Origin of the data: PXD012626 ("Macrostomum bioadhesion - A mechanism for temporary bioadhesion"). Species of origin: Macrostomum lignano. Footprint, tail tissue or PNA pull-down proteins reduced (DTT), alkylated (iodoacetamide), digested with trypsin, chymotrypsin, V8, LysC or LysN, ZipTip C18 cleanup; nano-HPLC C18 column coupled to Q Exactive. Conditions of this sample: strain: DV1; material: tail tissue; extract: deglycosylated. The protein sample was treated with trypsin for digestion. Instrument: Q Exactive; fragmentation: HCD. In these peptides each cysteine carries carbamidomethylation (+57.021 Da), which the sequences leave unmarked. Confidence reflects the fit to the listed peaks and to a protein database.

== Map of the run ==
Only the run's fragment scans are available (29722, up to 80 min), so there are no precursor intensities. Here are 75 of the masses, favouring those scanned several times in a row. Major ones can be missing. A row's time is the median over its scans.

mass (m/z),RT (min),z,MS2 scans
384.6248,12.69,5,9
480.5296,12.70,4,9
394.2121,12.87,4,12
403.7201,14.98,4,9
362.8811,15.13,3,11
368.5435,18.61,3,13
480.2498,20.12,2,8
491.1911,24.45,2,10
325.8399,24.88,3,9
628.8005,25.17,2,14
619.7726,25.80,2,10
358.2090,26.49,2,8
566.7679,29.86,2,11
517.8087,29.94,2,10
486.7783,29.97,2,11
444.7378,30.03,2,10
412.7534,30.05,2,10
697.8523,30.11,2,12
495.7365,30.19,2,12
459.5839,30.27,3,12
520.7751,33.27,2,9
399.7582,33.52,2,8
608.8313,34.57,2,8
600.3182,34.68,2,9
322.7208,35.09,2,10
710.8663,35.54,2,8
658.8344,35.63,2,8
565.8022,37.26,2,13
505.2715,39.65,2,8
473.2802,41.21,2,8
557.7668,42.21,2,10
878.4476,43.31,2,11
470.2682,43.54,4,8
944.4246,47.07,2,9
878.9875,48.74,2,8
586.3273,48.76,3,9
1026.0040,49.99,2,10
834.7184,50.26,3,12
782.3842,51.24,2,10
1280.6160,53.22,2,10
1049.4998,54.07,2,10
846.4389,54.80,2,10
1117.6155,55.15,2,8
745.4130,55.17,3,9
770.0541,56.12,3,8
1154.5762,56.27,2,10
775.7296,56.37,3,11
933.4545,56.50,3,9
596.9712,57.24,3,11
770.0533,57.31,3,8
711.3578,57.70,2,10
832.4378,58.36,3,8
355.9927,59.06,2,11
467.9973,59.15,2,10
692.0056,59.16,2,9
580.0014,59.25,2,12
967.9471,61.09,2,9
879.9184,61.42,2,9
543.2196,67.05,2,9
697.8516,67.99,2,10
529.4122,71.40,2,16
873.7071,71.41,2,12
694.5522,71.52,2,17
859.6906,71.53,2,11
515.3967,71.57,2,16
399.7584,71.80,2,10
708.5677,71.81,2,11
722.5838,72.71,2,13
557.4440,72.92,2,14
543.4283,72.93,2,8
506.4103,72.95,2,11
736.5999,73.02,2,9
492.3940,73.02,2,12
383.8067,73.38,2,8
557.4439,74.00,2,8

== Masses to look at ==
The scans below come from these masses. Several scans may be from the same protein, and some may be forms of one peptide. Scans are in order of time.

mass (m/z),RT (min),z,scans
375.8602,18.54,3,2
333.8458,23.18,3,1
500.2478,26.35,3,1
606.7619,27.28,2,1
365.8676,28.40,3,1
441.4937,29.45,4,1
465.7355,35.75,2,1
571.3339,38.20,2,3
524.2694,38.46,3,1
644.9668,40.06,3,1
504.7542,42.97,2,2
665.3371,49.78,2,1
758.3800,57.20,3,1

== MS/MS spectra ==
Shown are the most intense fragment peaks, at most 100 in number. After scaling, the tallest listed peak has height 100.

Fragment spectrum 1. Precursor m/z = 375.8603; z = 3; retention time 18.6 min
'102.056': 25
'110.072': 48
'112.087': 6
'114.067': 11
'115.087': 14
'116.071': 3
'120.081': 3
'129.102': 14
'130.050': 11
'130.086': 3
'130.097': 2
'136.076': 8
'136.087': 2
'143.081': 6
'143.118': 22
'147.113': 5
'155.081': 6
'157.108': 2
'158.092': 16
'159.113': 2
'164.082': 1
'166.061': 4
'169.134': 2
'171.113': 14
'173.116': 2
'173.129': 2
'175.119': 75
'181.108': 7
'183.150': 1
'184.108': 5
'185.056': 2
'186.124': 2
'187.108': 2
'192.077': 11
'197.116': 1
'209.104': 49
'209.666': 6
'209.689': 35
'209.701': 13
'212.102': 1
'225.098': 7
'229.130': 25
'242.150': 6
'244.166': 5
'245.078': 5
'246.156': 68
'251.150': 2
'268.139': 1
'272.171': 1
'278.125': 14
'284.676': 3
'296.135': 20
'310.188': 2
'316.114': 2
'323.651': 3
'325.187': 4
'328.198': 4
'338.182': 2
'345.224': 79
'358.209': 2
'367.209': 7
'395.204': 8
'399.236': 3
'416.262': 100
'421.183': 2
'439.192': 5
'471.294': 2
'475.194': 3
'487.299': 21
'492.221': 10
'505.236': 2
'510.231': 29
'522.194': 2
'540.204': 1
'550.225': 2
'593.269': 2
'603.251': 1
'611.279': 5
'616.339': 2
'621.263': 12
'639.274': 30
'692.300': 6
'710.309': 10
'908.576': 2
ID: AHSVDEAAVAR, probability 99%
Annotation: 416.262: y4+, 345.224: y3+, 175.119: y1+, 246.156: y2+, 209.104: b2+, 110.072: H immonium, 639.274: b6+, 510.231: b5+, 229.130: y2-NH3+, 102.056: E immonium, 143.118: internal AV-CO, 487.299: y5+, 296.135: b3+, 158.092: y1-NH3+, 278.125: b3-H2O+, 115.087: internal AA-CO, 171.113: internal AV, 621.263: b6-H2O+, 710.309: b7+, 492.221: b5-H2O+, 395.204: b4+, 181.108: a2+, 225.098: internal HS, 367.209: a4+, 143.081: internal AA, 112.087: R-NH3 immonium, 242.150: internal AAV, 692.300: b7-H2O+, 439.192: internal HSVD, 611.279: a6+, 245.078: internal DE, 328.198: y3-NH3+, 399.236: y4-NH3+, 173.116: y3++, 159.113: internal SV-CO, 157.108: y1-H2O+, 316.114: internal DEA, 187.108: internal SV, 616.339: y6+, 268.139: a3+

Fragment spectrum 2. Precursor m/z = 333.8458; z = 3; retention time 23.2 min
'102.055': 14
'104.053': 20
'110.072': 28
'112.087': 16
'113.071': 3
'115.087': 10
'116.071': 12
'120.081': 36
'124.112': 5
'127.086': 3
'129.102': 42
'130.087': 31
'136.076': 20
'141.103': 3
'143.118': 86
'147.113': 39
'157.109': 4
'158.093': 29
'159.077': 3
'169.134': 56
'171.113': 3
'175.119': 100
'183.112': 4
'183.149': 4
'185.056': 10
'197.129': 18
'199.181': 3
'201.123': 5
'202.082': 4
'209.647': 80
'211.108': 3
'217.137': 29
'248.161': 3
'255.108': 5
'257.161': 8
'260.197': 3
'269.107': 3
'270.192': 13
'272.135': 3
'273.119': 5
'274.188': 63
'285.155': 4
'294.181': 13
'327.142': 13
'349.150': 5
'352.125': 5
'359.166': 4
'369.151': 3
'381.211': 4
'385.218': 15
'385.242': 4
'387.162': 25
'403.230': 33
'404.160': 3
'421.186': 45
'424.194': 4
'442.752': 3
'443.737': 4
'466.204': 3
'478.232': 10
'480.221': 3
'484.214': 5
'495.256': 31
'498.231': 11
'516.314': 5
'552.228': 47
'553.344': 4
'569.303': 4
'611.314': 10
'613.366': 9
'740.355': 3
ID: DDRPLEVR, probability 99%
Annotation: 175.119: y1+, 274.188: y2+, 403.230: y3+, 158.093: y1-NH3+, 387.162: b3+, 112.087: R-NH3 immonium, 385.218: y3-H2O+, 102.055: E immonium, 613.366: y5+, 257.161: y2-NH3+, 484.214: b4+, 516.314: y4+, 385.242: y6++, 157.109: y1-H2O+, 359.166: a3+, 466.204: b4-H2O+, 369.151: b3-H2O+, 442.752: y7++

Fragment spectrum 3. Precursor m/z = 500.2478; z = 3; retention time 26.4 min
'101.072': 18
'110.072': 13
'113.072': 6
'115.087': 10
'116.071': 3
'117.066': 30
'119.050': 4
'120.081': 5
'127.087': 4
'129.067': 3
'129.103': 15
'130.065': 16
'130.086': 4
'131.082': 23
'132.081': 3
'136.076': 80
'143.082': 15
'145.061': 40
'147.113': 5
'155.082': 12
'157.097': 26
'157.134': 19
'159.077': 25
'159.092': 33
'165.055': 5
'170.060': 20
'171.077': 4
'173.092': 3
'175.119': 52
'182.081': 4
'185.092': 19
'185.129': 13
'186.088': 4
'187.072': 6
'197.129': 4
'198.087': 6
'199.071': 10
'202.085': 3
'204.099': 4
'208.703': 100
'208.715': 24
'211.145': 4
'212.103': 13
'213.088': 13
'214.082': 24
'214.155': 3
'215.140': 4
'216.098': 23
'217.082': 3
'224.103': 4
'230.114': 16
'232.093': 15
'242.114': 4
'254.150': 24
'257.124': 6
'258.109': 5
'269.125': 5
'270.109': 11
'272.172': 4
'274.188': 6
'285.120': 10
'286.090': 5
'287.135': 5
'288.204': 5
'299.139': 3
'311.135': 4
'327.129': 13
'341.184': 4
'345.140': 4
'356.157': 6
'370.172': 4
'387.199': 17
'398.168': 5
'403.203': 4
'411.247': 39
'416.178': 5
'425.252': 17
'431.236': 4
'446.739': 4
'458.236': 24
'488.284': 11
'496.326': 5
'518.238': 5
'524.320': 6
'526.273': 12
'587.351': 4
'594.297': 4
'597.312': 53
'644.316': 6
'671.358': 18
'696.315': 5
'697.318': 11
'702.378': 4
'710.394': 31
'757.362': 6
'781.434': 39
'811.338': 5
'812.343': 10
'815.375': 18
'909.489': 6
ID: SGSAADTQAIADHVR, probability 99%
Annotation: 597.312: y5+, 175.119: y1+, 145.061: b2+, 411.247: y3+, 781.434: y7+, 710.394: y6+, 117.066: a2+, 214.082: b3-H2O+, 216.098: internal GSA, 101.072: Q immonium, 230.114: internal SAA, 232.093: b3+, 212.103: internal SAA-H2O, 110.072: H immonium, 327.129: internal DTQ-H2O, 526.273: y4+, 285.120: b4-H2O+, 198.087: internal GSA-H2O, 356.157: b5-H2O+, 274.188: y2+, 909.489: y8+, 287.135: internal GSAA, 258.109: internal AAD, 416.178: internal ADTQ, 345.140: internal DTQ, 204.099: a3+, 446.739: y8-NH3++

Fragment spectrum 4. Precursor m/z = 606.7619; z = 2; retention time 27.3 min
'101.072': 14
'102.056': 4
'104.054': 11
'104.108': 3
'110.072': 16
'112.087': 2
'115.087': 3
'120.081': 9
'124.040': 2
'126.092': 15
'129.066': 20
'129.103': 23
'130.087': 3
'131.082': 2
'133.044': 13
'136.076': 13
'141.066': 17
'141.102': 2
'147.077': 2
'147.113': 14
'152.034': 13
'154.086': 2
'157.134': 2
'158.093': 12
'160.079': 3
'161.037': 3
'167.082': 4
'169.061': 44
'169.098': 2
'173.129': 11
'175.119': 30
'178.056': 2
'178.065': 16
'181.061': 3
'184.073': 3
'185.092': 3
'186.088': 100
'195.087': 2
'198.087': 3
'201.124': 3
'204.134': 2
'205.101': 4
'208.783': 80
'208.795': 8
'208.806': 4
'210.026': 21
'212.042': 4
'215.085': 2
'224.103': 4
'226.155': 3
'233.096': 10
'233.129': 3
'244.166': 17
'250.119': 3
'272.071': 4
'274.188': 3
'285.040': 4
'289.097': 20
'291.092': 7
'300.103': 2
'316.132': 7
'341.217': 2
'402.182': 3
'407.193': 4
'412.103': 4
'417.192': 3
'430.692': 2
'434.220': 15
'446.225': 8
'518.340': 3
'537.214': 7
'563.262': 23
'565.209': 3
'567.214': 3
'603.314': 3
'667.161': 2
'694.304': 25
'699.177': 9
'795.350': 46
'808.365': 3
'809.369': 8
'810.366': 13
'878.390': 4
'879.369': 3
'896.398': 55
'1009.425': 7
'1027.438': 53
ID: GQMTTMECVR, probability 99%
Annotation: 186.088: b2+, 896.398: y7+, 1027.438: y8+, 795.350: y6+, 169.061: b2-NH3+, 175.119: y1+, 694.304: y5+, 563.262: y4+, 434.220: y3+, 101.072: Q immonium, 133.044: C(cam) immonium, 158.093: a2+, 104.054: M immonium, 233.096: internal MT, 1009.425: y8-H2O+, 102.056: E immonium, 205.101: internal MT-CO, 878.390: y7-H2O+, 274.188: y2+, 879.369: y7-NH3+, 417.192: y3-NH3+, 215.085: internal MT-H2O, 300.103: b3-NH3+, 112.087: R-NH3 immonium

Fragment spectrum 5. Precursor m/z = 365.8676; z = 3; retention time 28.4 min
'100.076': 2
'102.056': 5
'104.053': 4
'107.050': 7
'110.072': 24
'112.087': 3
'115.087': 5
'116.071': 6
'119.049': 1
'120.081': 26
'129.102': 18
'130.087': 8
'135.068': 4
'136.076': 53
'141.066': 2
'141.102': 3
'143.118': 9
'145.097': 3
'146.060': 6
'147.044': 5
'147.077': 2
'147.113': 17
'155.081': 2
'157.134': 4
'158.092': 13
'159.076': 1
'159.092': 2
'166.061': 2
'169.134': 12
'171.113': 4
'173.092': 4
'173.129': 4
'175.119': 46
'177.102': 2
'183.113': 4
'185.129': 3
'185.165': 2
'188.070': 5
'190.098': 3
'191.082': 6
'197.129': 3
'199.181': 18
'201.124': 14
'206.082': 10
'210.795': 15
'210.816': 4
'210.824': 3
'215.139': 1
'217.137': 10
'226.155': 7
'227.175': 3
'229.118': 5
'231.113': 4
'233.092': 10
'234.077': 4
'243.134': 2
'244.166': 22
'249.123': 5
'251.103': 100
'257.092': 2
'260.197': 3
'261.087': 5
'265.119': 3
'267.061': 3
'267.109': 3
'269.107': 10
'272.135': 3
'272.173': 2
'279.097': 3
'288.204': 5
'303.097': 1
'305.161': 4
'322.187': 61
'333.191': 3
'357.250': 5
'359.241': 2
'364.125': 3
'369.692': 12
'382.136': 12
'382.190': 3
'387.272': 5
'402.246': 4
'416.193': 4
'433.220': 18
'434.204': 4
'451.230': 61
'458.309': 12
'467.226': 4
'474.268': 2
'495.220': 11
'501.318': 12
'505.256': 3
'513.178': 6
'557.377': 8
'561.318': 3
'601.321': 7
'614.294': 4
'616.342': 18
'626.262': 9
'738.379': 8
ID: IIMHEDLPK, probability 90%
Annotation: 110.072: H immonium, 244.166: y2+, 129.102: y1-H2O+, 199.181: a2+, 147.113: y1+, 369.692: y6++, 130.087: y1-NH3+, 738.379: y6+, 601.321: y5+, 226.155: y2-H2O+, 357.250: y3+, 102.056: E immonium, 104.053: M immonium, 227.175: b2+

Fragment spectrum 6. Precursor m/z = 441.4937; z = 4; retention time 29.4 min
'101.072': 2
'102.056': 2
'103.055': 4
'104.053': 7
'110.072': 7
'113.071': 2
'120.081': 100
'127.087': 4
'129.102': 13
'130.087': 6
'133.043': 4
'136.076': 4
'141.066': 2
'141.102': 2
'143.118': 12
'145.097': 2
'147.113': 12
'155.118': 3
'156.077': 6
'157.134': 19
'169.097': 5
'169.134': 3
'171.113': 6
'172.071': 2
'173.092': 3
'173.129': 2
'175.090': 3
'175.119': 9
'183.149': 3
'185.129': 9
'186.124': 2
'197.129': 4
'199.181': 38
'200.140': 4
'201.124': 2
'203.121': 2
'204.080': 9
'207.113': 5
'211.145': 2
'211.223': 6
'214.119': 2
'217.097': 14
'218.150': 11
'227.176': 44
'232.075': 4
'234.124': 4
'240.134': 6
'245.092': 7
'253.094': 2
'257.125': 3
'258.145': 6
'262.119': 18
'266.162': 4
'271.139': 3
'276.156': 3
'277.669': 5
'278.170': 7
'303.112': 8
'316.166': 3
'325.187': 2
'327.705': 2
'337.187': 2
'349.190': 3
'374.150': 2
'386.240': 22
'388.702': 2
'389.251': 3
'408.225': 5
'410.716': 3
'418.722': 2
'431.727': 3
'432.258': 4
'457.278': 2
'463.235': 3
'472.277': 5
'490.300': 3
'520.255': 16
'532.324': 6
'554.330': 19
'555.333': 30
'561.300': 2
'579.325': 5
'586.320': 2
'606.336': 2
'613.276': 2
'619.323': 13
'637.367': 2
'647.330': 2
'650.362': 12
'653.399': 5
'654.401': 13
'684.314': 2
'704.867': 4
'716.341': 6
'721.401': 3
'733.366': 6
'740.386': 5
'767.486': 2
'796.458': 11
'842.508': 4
ID: VALATMDHKPINPVEK, probability 90%
Annotation: 129.102: y1-H2O+, 143.118: a2+, 147.113: y1+, 796.458: y7+, 104.053: M immonium, 110.072: H immonium, 130.087: y1-NH3+, 171.113: b2+, 258.145: y2-H2O+, 472.277: y4+, 740.386: y13++, 704.867: y12++, 276.156: y2+, 586.320: y5+, 102.056: E immonium

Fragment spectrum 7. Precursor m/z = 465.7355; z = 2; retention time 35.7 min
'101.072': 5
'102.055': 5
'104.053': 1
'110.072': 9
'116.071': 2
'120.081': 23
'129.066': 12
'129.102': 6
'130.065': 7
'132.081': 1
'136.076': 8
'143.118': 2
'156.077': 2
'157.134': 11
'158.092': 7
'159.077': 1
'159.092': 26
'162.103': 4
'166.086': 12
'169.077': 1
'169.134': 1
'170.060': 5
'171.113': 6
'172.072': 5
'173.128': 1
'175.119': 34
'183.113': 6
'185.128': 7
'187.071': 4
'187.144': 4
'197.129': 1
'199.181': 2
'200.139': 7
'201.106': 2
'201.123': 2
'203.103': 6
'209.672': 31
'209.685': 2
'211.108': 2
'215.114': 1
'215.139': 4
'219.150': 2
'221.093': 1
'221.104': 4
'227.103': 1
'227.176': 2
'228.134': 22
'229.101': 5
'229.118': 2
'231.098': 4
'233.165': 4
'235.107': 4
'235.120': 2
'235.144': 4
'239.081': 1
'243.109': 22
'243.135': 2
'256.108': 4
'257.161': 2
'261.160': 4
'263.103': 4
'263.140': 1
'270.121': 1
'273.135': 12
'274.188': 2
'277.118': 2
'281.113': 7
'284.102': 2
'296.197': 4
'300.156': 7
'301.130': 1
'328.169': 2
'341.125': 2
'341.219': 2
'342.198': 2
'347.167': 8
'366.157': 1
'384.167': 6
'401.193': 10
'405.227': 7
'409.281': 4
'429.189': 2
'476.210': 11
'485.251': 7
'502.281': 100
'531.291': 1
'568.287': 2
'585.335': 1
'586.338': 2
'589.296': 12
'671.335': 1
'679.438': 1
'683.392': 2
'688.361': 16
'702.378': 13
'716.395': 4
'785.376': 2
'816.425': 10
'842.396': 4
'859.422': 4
ID: AGNWPMVR, probability 99%
Annotation: 502.281: y4+, 175.119: y1+, 159.092: W immonium, 243.109: b3+, 688.361: y5+, 129.066: b2+, 401.193: a4+, 405.227: y3+, 485.251: y4-NH3+, 158.092: y1-NH3+, 101.072: a2+, 859.422: y7+, 842.396: y7-NH3+, 328.169: internal PMV, 274.188: y2+, 785.376: y6-NH3+, 257.161: y2-NH3+, 429.189: b4+, 671.335: y5-NH3+, 215.114: a3+, 104.053: M immonium

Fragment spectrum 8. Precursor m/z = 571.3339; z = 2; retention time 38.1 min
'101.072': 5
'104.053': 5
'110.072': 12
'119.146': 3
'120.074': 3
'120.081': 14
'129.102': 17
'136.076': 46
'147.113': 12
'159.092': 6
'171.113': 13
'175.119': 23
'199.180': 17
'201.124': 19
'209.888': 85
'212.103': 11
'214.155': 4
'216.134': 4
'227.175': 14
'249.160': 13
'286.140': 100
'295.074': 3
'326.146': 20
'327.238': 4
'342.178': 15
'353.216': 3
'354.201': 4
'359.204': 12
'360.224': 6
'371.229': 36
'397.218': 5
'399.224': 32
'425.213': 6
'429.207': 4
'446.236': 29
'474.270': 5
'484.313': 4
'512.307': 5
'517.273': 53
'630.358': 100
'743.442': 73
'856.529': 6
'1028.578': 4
ID: LGDIIIASPSR, probability 99%
Annotation: 286.140: b3+, 630.358: y6+, 743.442: y7+, 517.273: y5+, 371.229: a4+, 399.224: b4+, 446.236: y4+, 175.119: y1+, 199.180: internal II-CO, 342.178: y3-NH3+, 227.175: internal II, 171.113: b2+, 359.204: y3+, 856.529: y8+, 512.307: b5+, 1028.578: y10+, 429.207: y4-NH3+, 484.313: a5+

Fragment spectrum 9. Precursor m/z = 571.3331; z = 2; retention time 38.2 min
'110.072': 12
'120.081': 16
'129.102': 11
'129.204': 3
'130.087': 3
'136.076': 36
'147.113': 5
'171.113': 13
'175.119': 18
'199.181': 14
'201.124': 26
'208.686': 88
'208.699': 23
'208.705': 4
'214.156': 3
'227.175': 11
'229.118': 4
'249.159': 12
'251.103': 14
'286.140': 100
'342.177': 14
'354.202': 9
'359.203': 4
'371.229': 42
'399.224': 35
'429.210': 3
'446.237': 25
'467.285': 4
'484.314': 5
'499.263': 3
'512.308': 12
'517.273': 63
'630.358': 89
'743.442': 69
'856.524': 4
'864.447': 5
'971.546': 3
The same precursor as scan 8 and at about the same time. Recurring here: that scan's b5+, y1+, y3+, y4+, y5+, y6+, y7+ and y8+.
ID: LGDIIIASPSR, probability 99%
Annotation: 286.140: b3+, 630.358: y6+, 743.442: y7+, 517.273: y5+, 371.229: a4+, 399.224: b4+, 201.124: internal DI-CO, 446.237: y4+, 175.119: y1+, 342.177: y3-NH3+, 199.181: internal II-CO, 171.113: b2+, 512.308: b5+, 227.175: internal II, 484.314: a5+, 359.203: y3+, 856.524: y8+, 229.118: internal DI, 971.546: y9+, 429.210: y4-NH3+, 499.263: y5-H2O+

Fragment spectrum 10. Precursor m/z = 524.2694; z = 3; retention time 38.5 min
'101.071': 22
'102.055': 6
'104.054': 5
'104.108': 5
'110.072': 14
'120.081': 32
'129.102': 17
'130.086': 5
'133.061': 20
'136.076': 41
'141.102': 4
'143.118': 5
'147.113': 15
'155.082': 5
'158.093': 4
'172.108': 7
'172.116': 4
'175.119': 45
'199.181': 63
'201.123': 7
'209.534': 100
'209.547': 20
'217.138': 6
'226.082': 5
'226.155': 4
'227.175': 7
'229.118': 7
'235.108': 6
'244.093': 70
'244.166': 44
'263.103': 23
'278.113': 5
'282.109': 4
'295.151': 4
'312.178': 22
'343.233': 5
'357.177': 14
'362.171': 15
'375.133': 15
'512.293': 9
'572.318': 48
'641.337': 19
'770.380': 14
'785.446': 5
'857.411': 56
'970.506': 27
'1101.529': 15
ID: ILDQMLSEESIHR, probability 99%
Annotation: 199.181: a2+, 857.411: y7+, 175.119: y1+, 312.178: y2+, 101.071: Q immonium, 641.337: y5+, 1101.529: y9+, 375.133: internal DQM, 357.177: internal LDQ, 770.380: y6+, 110.072: H immonium, 512.293: y4+, 227.175: b2+, 102.055: E immonium, 104.054: M immonium, 158.093: y1-NH3+, 295.151: y2-NH3+

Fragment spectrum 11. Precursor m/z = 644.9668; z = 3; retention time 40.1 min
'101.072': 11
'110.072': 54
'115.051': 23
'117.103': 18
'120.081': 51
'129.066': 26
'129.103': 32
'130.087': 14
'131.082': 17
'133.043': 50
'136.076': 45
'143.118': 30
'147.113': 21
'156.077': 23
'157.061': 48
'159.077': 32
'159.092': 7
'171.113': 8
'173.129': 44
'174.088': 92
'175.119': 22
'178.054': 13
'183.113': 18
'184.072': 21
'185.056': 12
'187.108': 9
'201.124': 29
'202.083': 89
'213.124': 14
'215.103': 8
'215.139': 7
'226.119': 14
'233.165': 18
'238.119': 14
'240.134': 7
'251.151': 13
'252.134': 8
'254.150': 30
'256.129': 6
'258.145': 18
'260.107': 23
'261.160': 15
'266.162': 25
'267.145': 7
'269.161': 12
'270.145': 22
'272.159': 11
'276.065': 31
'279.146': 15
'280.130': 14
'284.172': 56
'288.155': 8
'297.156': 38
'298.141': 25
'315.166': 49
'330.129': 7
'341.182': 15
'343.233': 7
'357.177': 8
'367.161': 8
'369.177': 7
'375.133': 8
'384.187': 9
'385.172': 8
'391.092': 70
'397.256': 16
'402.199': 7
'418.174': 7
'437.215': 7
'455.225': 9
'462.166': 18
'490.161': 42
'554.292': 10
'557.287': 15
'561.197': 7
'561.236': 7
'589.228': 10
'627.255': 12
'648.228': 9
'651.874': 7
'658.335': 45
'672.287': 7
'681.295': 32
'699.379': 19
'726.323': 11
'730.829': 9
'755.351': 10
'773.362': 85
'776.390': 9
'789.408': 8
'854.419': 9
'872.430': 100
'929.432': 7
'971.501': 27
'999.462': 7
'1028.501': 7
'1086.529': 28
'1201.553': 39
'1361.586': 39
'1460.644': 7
ID: NSLSAVCDDVVDTCLHK, probability 99%
Annotation: 872.430: y7+, 174.088: a2+, 202.083: b2+, 773.362: y6+, 391.092: internal CDD, 284.172: y2+, 110.072: H immonium, 133.043: C(cam) immonium, 315.166: b3+, 658.335: y5+, 173.129: internal SL-CO, 490.161: internal VCDD, 1361.586: y11+, 1201.553: y10+, 297.156: b3-H2O+, 129.103: y1-H2O+, 159.077: internal SA, 681.295: y11++, 276.065: internal CD, 254.150: internal LSA-H2O, 143.118: internal AV-CO, 201.124: internal SL, 1086.529: y9+, 971.501: y8+, 298.141: b3-NH3+, 266.162: y2-H2O+, 260.107: internal VC, 270.145: internal SLS-H2O, 184.072: b2-H2O+, 147.113: y1+, 258.145: internal SAV, 183.113: internal SL-H2O, 131.082: internal SA-CO, 397.256: y3+, 557.287: y4+, 279.146: y4++, 130.087: y1-NH3+, 251.151: internal LH, 185.056: b2-NH3+, 272.159: internal LSA, 755.351: y6-H2O+, 554.292: b6-H2O+, 455.225: b5-H2O+, 384.187: b4-H2O+, 730.829: y12++, 854.419: y7-H2O+, 187.108: internal DV-CO, 375.133: internal VCD, 215.103: internal DV, 385.172: b4-NH3+, 171.113: internal AV, 288.155: internal SLS, 240.134: internal SAV-H2O, 330.129: internal DDV, 402.199: b4+, 418.174: internal SAVC, 267.145: y2-NH3+, 672.287: y11-H2O++, 1460.644: y12+

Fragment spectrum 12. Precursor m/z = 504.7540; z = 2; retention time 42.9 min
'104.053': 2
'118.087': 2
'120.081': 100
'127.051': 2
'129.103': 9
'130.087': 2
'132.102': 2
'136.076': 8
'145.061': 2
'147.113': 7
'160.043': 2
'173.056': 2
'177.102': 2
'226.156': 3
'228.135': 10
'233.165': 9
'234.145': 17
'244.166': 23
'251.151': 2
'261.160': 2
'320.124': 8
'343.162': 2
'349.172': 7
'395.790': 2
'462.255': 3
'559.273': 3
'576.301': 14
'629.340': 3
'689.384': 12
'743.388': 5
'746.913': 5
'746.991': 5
ID: DGFLNLDSK, probability 99%
Annotation: 120.081: F immonium, 234.145: y2+, 576.301: y5+, 689.384: y6+, 228.135: internal LN, 233.165: internal FL-CO, 129.103: y1-H2O+, 320.124: b3+, 147.113: y1+, 349.172: y3+, 462.255: y4+, 559.273: y5-NH3+, 173.056: b2+, 145.061: a2+, 261.160: internal FL, 130.087: y1-NH3+, 343.162: internal NLD

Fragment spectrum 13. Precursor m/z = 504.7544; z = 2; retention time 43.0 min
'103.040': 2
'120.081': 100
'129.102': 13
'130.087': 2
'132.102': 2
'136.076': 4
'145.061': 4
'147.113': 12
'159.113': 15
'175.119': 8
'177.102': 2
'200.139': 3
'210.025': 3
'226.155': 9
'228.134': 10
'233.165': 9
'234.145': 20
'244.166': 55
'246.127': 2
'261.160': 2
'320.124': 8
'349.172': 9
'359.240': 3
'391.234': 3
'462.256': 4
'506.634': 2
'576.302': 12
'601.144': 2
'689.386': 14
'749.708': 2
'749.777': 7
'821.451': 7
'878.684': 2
Same precursor as scan 12 and at about the same time. The peaks in common include scan 12's b3+, y1+, y2+, y3+, y4+, y5+ and y6+.
ID: DGFLNLDSK, probability 99%
Annotation: 120.081: F immonium, 234.145: y2+, 689.386: y6+, 129.102: y1-H2O+, 147.113: y1+, 576.302: y5+, 228.134: internal LN, 349.172: y3+, 233.165: internal FL-CO, 320.124: b3+, 462.256: y4+, 145.061: a2+, 200.139: internal LN-CO, 261.160: internal FL, 130.087: y1-NH3+

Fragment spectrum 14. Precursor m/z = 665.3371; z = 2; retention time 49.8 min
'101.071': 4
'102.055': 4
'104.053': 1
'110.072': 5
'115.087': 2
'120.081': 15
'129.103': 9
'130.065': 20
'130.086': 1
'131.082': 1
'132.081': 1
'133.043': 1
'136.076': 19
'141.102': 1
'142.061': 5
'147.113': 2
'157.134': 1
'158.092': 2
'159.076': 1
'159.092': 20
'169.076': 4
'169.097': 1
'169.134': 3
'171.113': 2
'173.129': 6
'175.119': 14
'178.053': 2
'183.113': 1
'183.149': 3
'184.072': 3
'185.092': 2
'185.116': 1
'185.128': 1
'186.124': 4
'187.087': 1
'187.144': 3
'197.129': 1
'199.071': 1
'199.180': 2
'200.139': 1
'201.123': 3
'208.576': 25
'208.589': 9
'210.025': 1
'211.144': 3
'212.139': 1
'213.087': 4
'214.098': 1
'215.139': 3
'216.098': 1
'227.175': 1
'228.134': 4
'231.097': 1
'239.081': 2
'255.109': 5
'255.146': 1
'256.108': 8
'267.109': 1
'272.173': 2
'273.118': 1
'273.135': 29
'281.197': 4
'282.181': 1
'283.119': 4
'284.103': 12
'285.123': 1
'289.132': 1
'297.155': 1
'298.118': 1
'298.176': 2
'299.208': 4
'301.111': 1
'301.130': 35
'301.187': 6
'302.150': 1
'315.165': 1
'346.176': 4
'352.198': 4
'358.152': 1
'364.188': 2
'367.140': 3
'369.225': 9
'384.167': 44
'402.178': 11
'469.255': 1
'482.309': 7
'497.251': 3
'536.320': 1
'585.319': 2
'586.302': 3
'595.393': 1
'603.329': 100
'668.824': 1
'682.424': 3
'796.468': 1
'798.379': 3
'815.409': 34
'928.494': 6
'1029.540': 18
ID: NWTIPDPSLMR, probability 99%
Annotation: 603.329: y5+, 384.167: b3-H2O+, 301.130: b2+, 815.409: y7+, 273.135: a2+, 159.092: W immonium, 1029.540: y9+, 175.119: y1+, 284.103: b2-NH3+, 402.178: b3+, 928.494: y8+, 173.129: internal SL-CO, 213.087: internal PD, 283.119: b2-H2O+, 215.139: internal TI, 586.302: y5-NH3+, 187.144: internal TI-CO, 183.149: internal IP-CO, 201.123: internal SL, 497.251: b4-H2O+, 211.144: internal IP, 798.379: y7-NH3+, 185.092: internal PS, 298.176: internal PSL, 585.319: y5-H2O+, 158.092: y1-NH3+, 183.113: internal SL-H2O, 197.129: internal TI-H2O, 104.053: M immonium, 289.132: y2-NH3+

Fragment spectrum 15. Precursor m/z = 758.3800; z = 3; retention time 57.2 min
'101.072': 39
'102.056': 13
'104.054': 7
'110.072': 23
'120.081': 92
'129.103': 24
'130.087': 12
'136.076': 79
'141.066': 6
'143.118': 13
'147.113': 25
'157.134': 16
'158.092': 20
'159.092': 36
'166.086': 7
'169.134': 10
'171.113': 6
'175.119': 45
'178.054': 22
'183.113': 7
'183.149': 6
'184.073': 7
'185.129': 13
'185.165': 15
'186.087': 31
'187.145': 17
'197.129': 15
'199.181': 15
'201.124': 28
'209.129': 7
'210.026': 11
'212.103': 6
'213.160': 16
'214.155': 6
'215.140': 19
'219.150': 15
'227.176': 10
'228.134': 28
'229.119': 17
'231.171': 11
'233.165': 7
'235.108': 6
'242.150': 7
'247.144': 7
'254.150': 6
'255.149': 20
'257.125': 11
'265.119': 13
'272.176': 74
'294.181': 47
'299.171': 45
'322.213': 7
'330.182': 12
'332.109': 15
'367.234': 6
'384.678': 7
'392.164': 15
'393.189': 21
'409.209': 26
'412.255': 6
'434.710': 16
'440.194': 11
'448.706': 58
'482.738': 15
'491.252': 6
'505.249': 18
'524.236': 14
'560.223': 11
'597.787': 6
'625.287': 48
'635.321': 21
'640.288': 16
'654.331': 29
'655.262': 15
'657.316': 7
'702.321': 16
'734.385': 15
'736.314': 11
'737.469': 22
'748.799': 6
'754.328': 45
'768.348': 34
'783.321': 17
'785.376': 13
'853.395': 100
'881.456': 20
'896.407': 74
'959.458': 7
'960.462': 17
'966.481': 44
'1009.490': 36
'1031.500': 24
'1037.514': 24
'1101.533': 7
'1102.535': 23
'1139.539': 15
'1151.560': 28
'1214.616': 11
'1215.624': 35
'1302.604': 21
ID: ISAHCAQQLLNAIVETDDFK, probability 99%
Annotation: 853.395: y7+, 120.081: F immonium, 896.407: b8+, 448.706: b8++, 625.287: y5+, 294.181: y2+, 754.328: y6+, 299.171: internal LNA, 966.481: y8+, 101.072: Q immonium, 1009.490: b9+, 768.348: b7+, 186.087: internal NA, 654.331: b12++, 201.124: b2+, 228.134: internal LN, 1151.560: y10+, 409.209: y3+, 147.113: y1+, 129.103: y1-H2O+, 1037.514: y9+, 110.072: H immonium, 158.092: internal NA-CO, 505.249: b9++, 229.119: internal VE, 640.288: b6+, 157.134: internal AI-CO, 213.160: internal IV, 332.109: internal TDD, 185.165: internal IV-CO, 199.181: internal LL-CO, 524.236: y4+, 102.056: E immonium, 185.129: internal AI, 130.087: y1-NH3+, 736.314: y6-H2O+, 257.125: internal QQ, 440.194: b8-NH3++, 227.176: internal LL, 242.150: internal QL, 183.113: b2-H2O+, 384.678: b7++, 254.150: b3-H2O+, 214.155: internal QL-CO, 412.255: internal LLNA
Probable second peptide in the scan: WILAASGLPWEDR, charge 2, m/z 757.40; its peaks: 175.119: y1+, 702.321: y5+, 959.458: y8+, 1101.533: y10+, 1214.616: y11+

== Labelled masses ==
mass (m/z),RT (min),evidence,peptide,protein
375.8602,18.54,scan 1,AHSVDEAAVAR,PPM-type phosphatase domain-containing protein (A0A1I8H9T8)
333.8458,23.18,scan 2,DDRPLEVR,Nucleoside phosphorylase domain-containing protein (A0A267F8A0)
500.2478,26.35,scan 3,SGSAADTQAIADHVR,Proteasome subunit beta (A0A267H2K8)
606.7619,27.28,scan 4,GQMTTMECVR,Nucleoside phosphorylase domain-containing protein (A0A267F8A0)
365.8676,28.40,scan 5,IIMHEDLPK,Proteasome subunit beta (A0A267H2K8)
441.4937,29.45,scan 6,VALATMDHKPINPVEK,PPM-type phosphatase domain-containing protein (A0A1I8H9T8)
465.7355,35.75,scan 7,AGNWPMVR,Nucleoside phosphorylase domain-containing protein (A0A267F8A0)
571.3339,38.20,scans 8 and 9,LGDIIIASPSR,Nucleoside phosphorylase domain-containing protein (A0A267F8A0)
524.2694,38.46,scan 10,ILDQMLSEESIHR,Nucleoside phosphorylase domain-containing protein (A0A267F8A0)
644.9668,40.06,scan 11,NSLSAVCDDVVDTCLHK,PPM-type phosphatase domain-containing protein (A0A1I8H9T8)
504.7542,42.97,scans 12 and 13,DGFLNLDSK,PPM-type phosphatase domain-containing protein (A0A1I8H9T8)
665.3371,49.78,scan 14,NWTIPDPSLMR,Nucleoside phosphorylase domain-containing protein (A0A267F8A0)
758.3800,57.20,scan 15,ISAHCAQQLLNAIVETDDFK,PPM-type phosphatase domain-containing protein (A0A1I8H9T8)

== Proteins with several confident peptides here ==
- Scans 1, 6, 11, 12, 13 and 15: 5 peptides of PPM-type phosphatase domain-containing protein (A0A1I8H9T8). These scans cover residues 67-86, 105-113, 159-174, 263-279 and 295-305 of its 375 residues.
- Scans 2, 4, 7, 8, 9, 10 and 14: 6 peptides of Nucleoside phosphorylase domain-containing protein (BOX15_Mlig020606g3, A0A267F8A0). These scans cover residues 17-26, 172-179, 215-227, 380-390, 416-426 and 488-495 of its 581 residues.
- Scans 3 and 5: 2 peptides of Proteasome subunit beta (BOX15_Mlig026180g3, A0A267H2K8). These scans cover residues 65-79 and 207-215 of its 219 residues.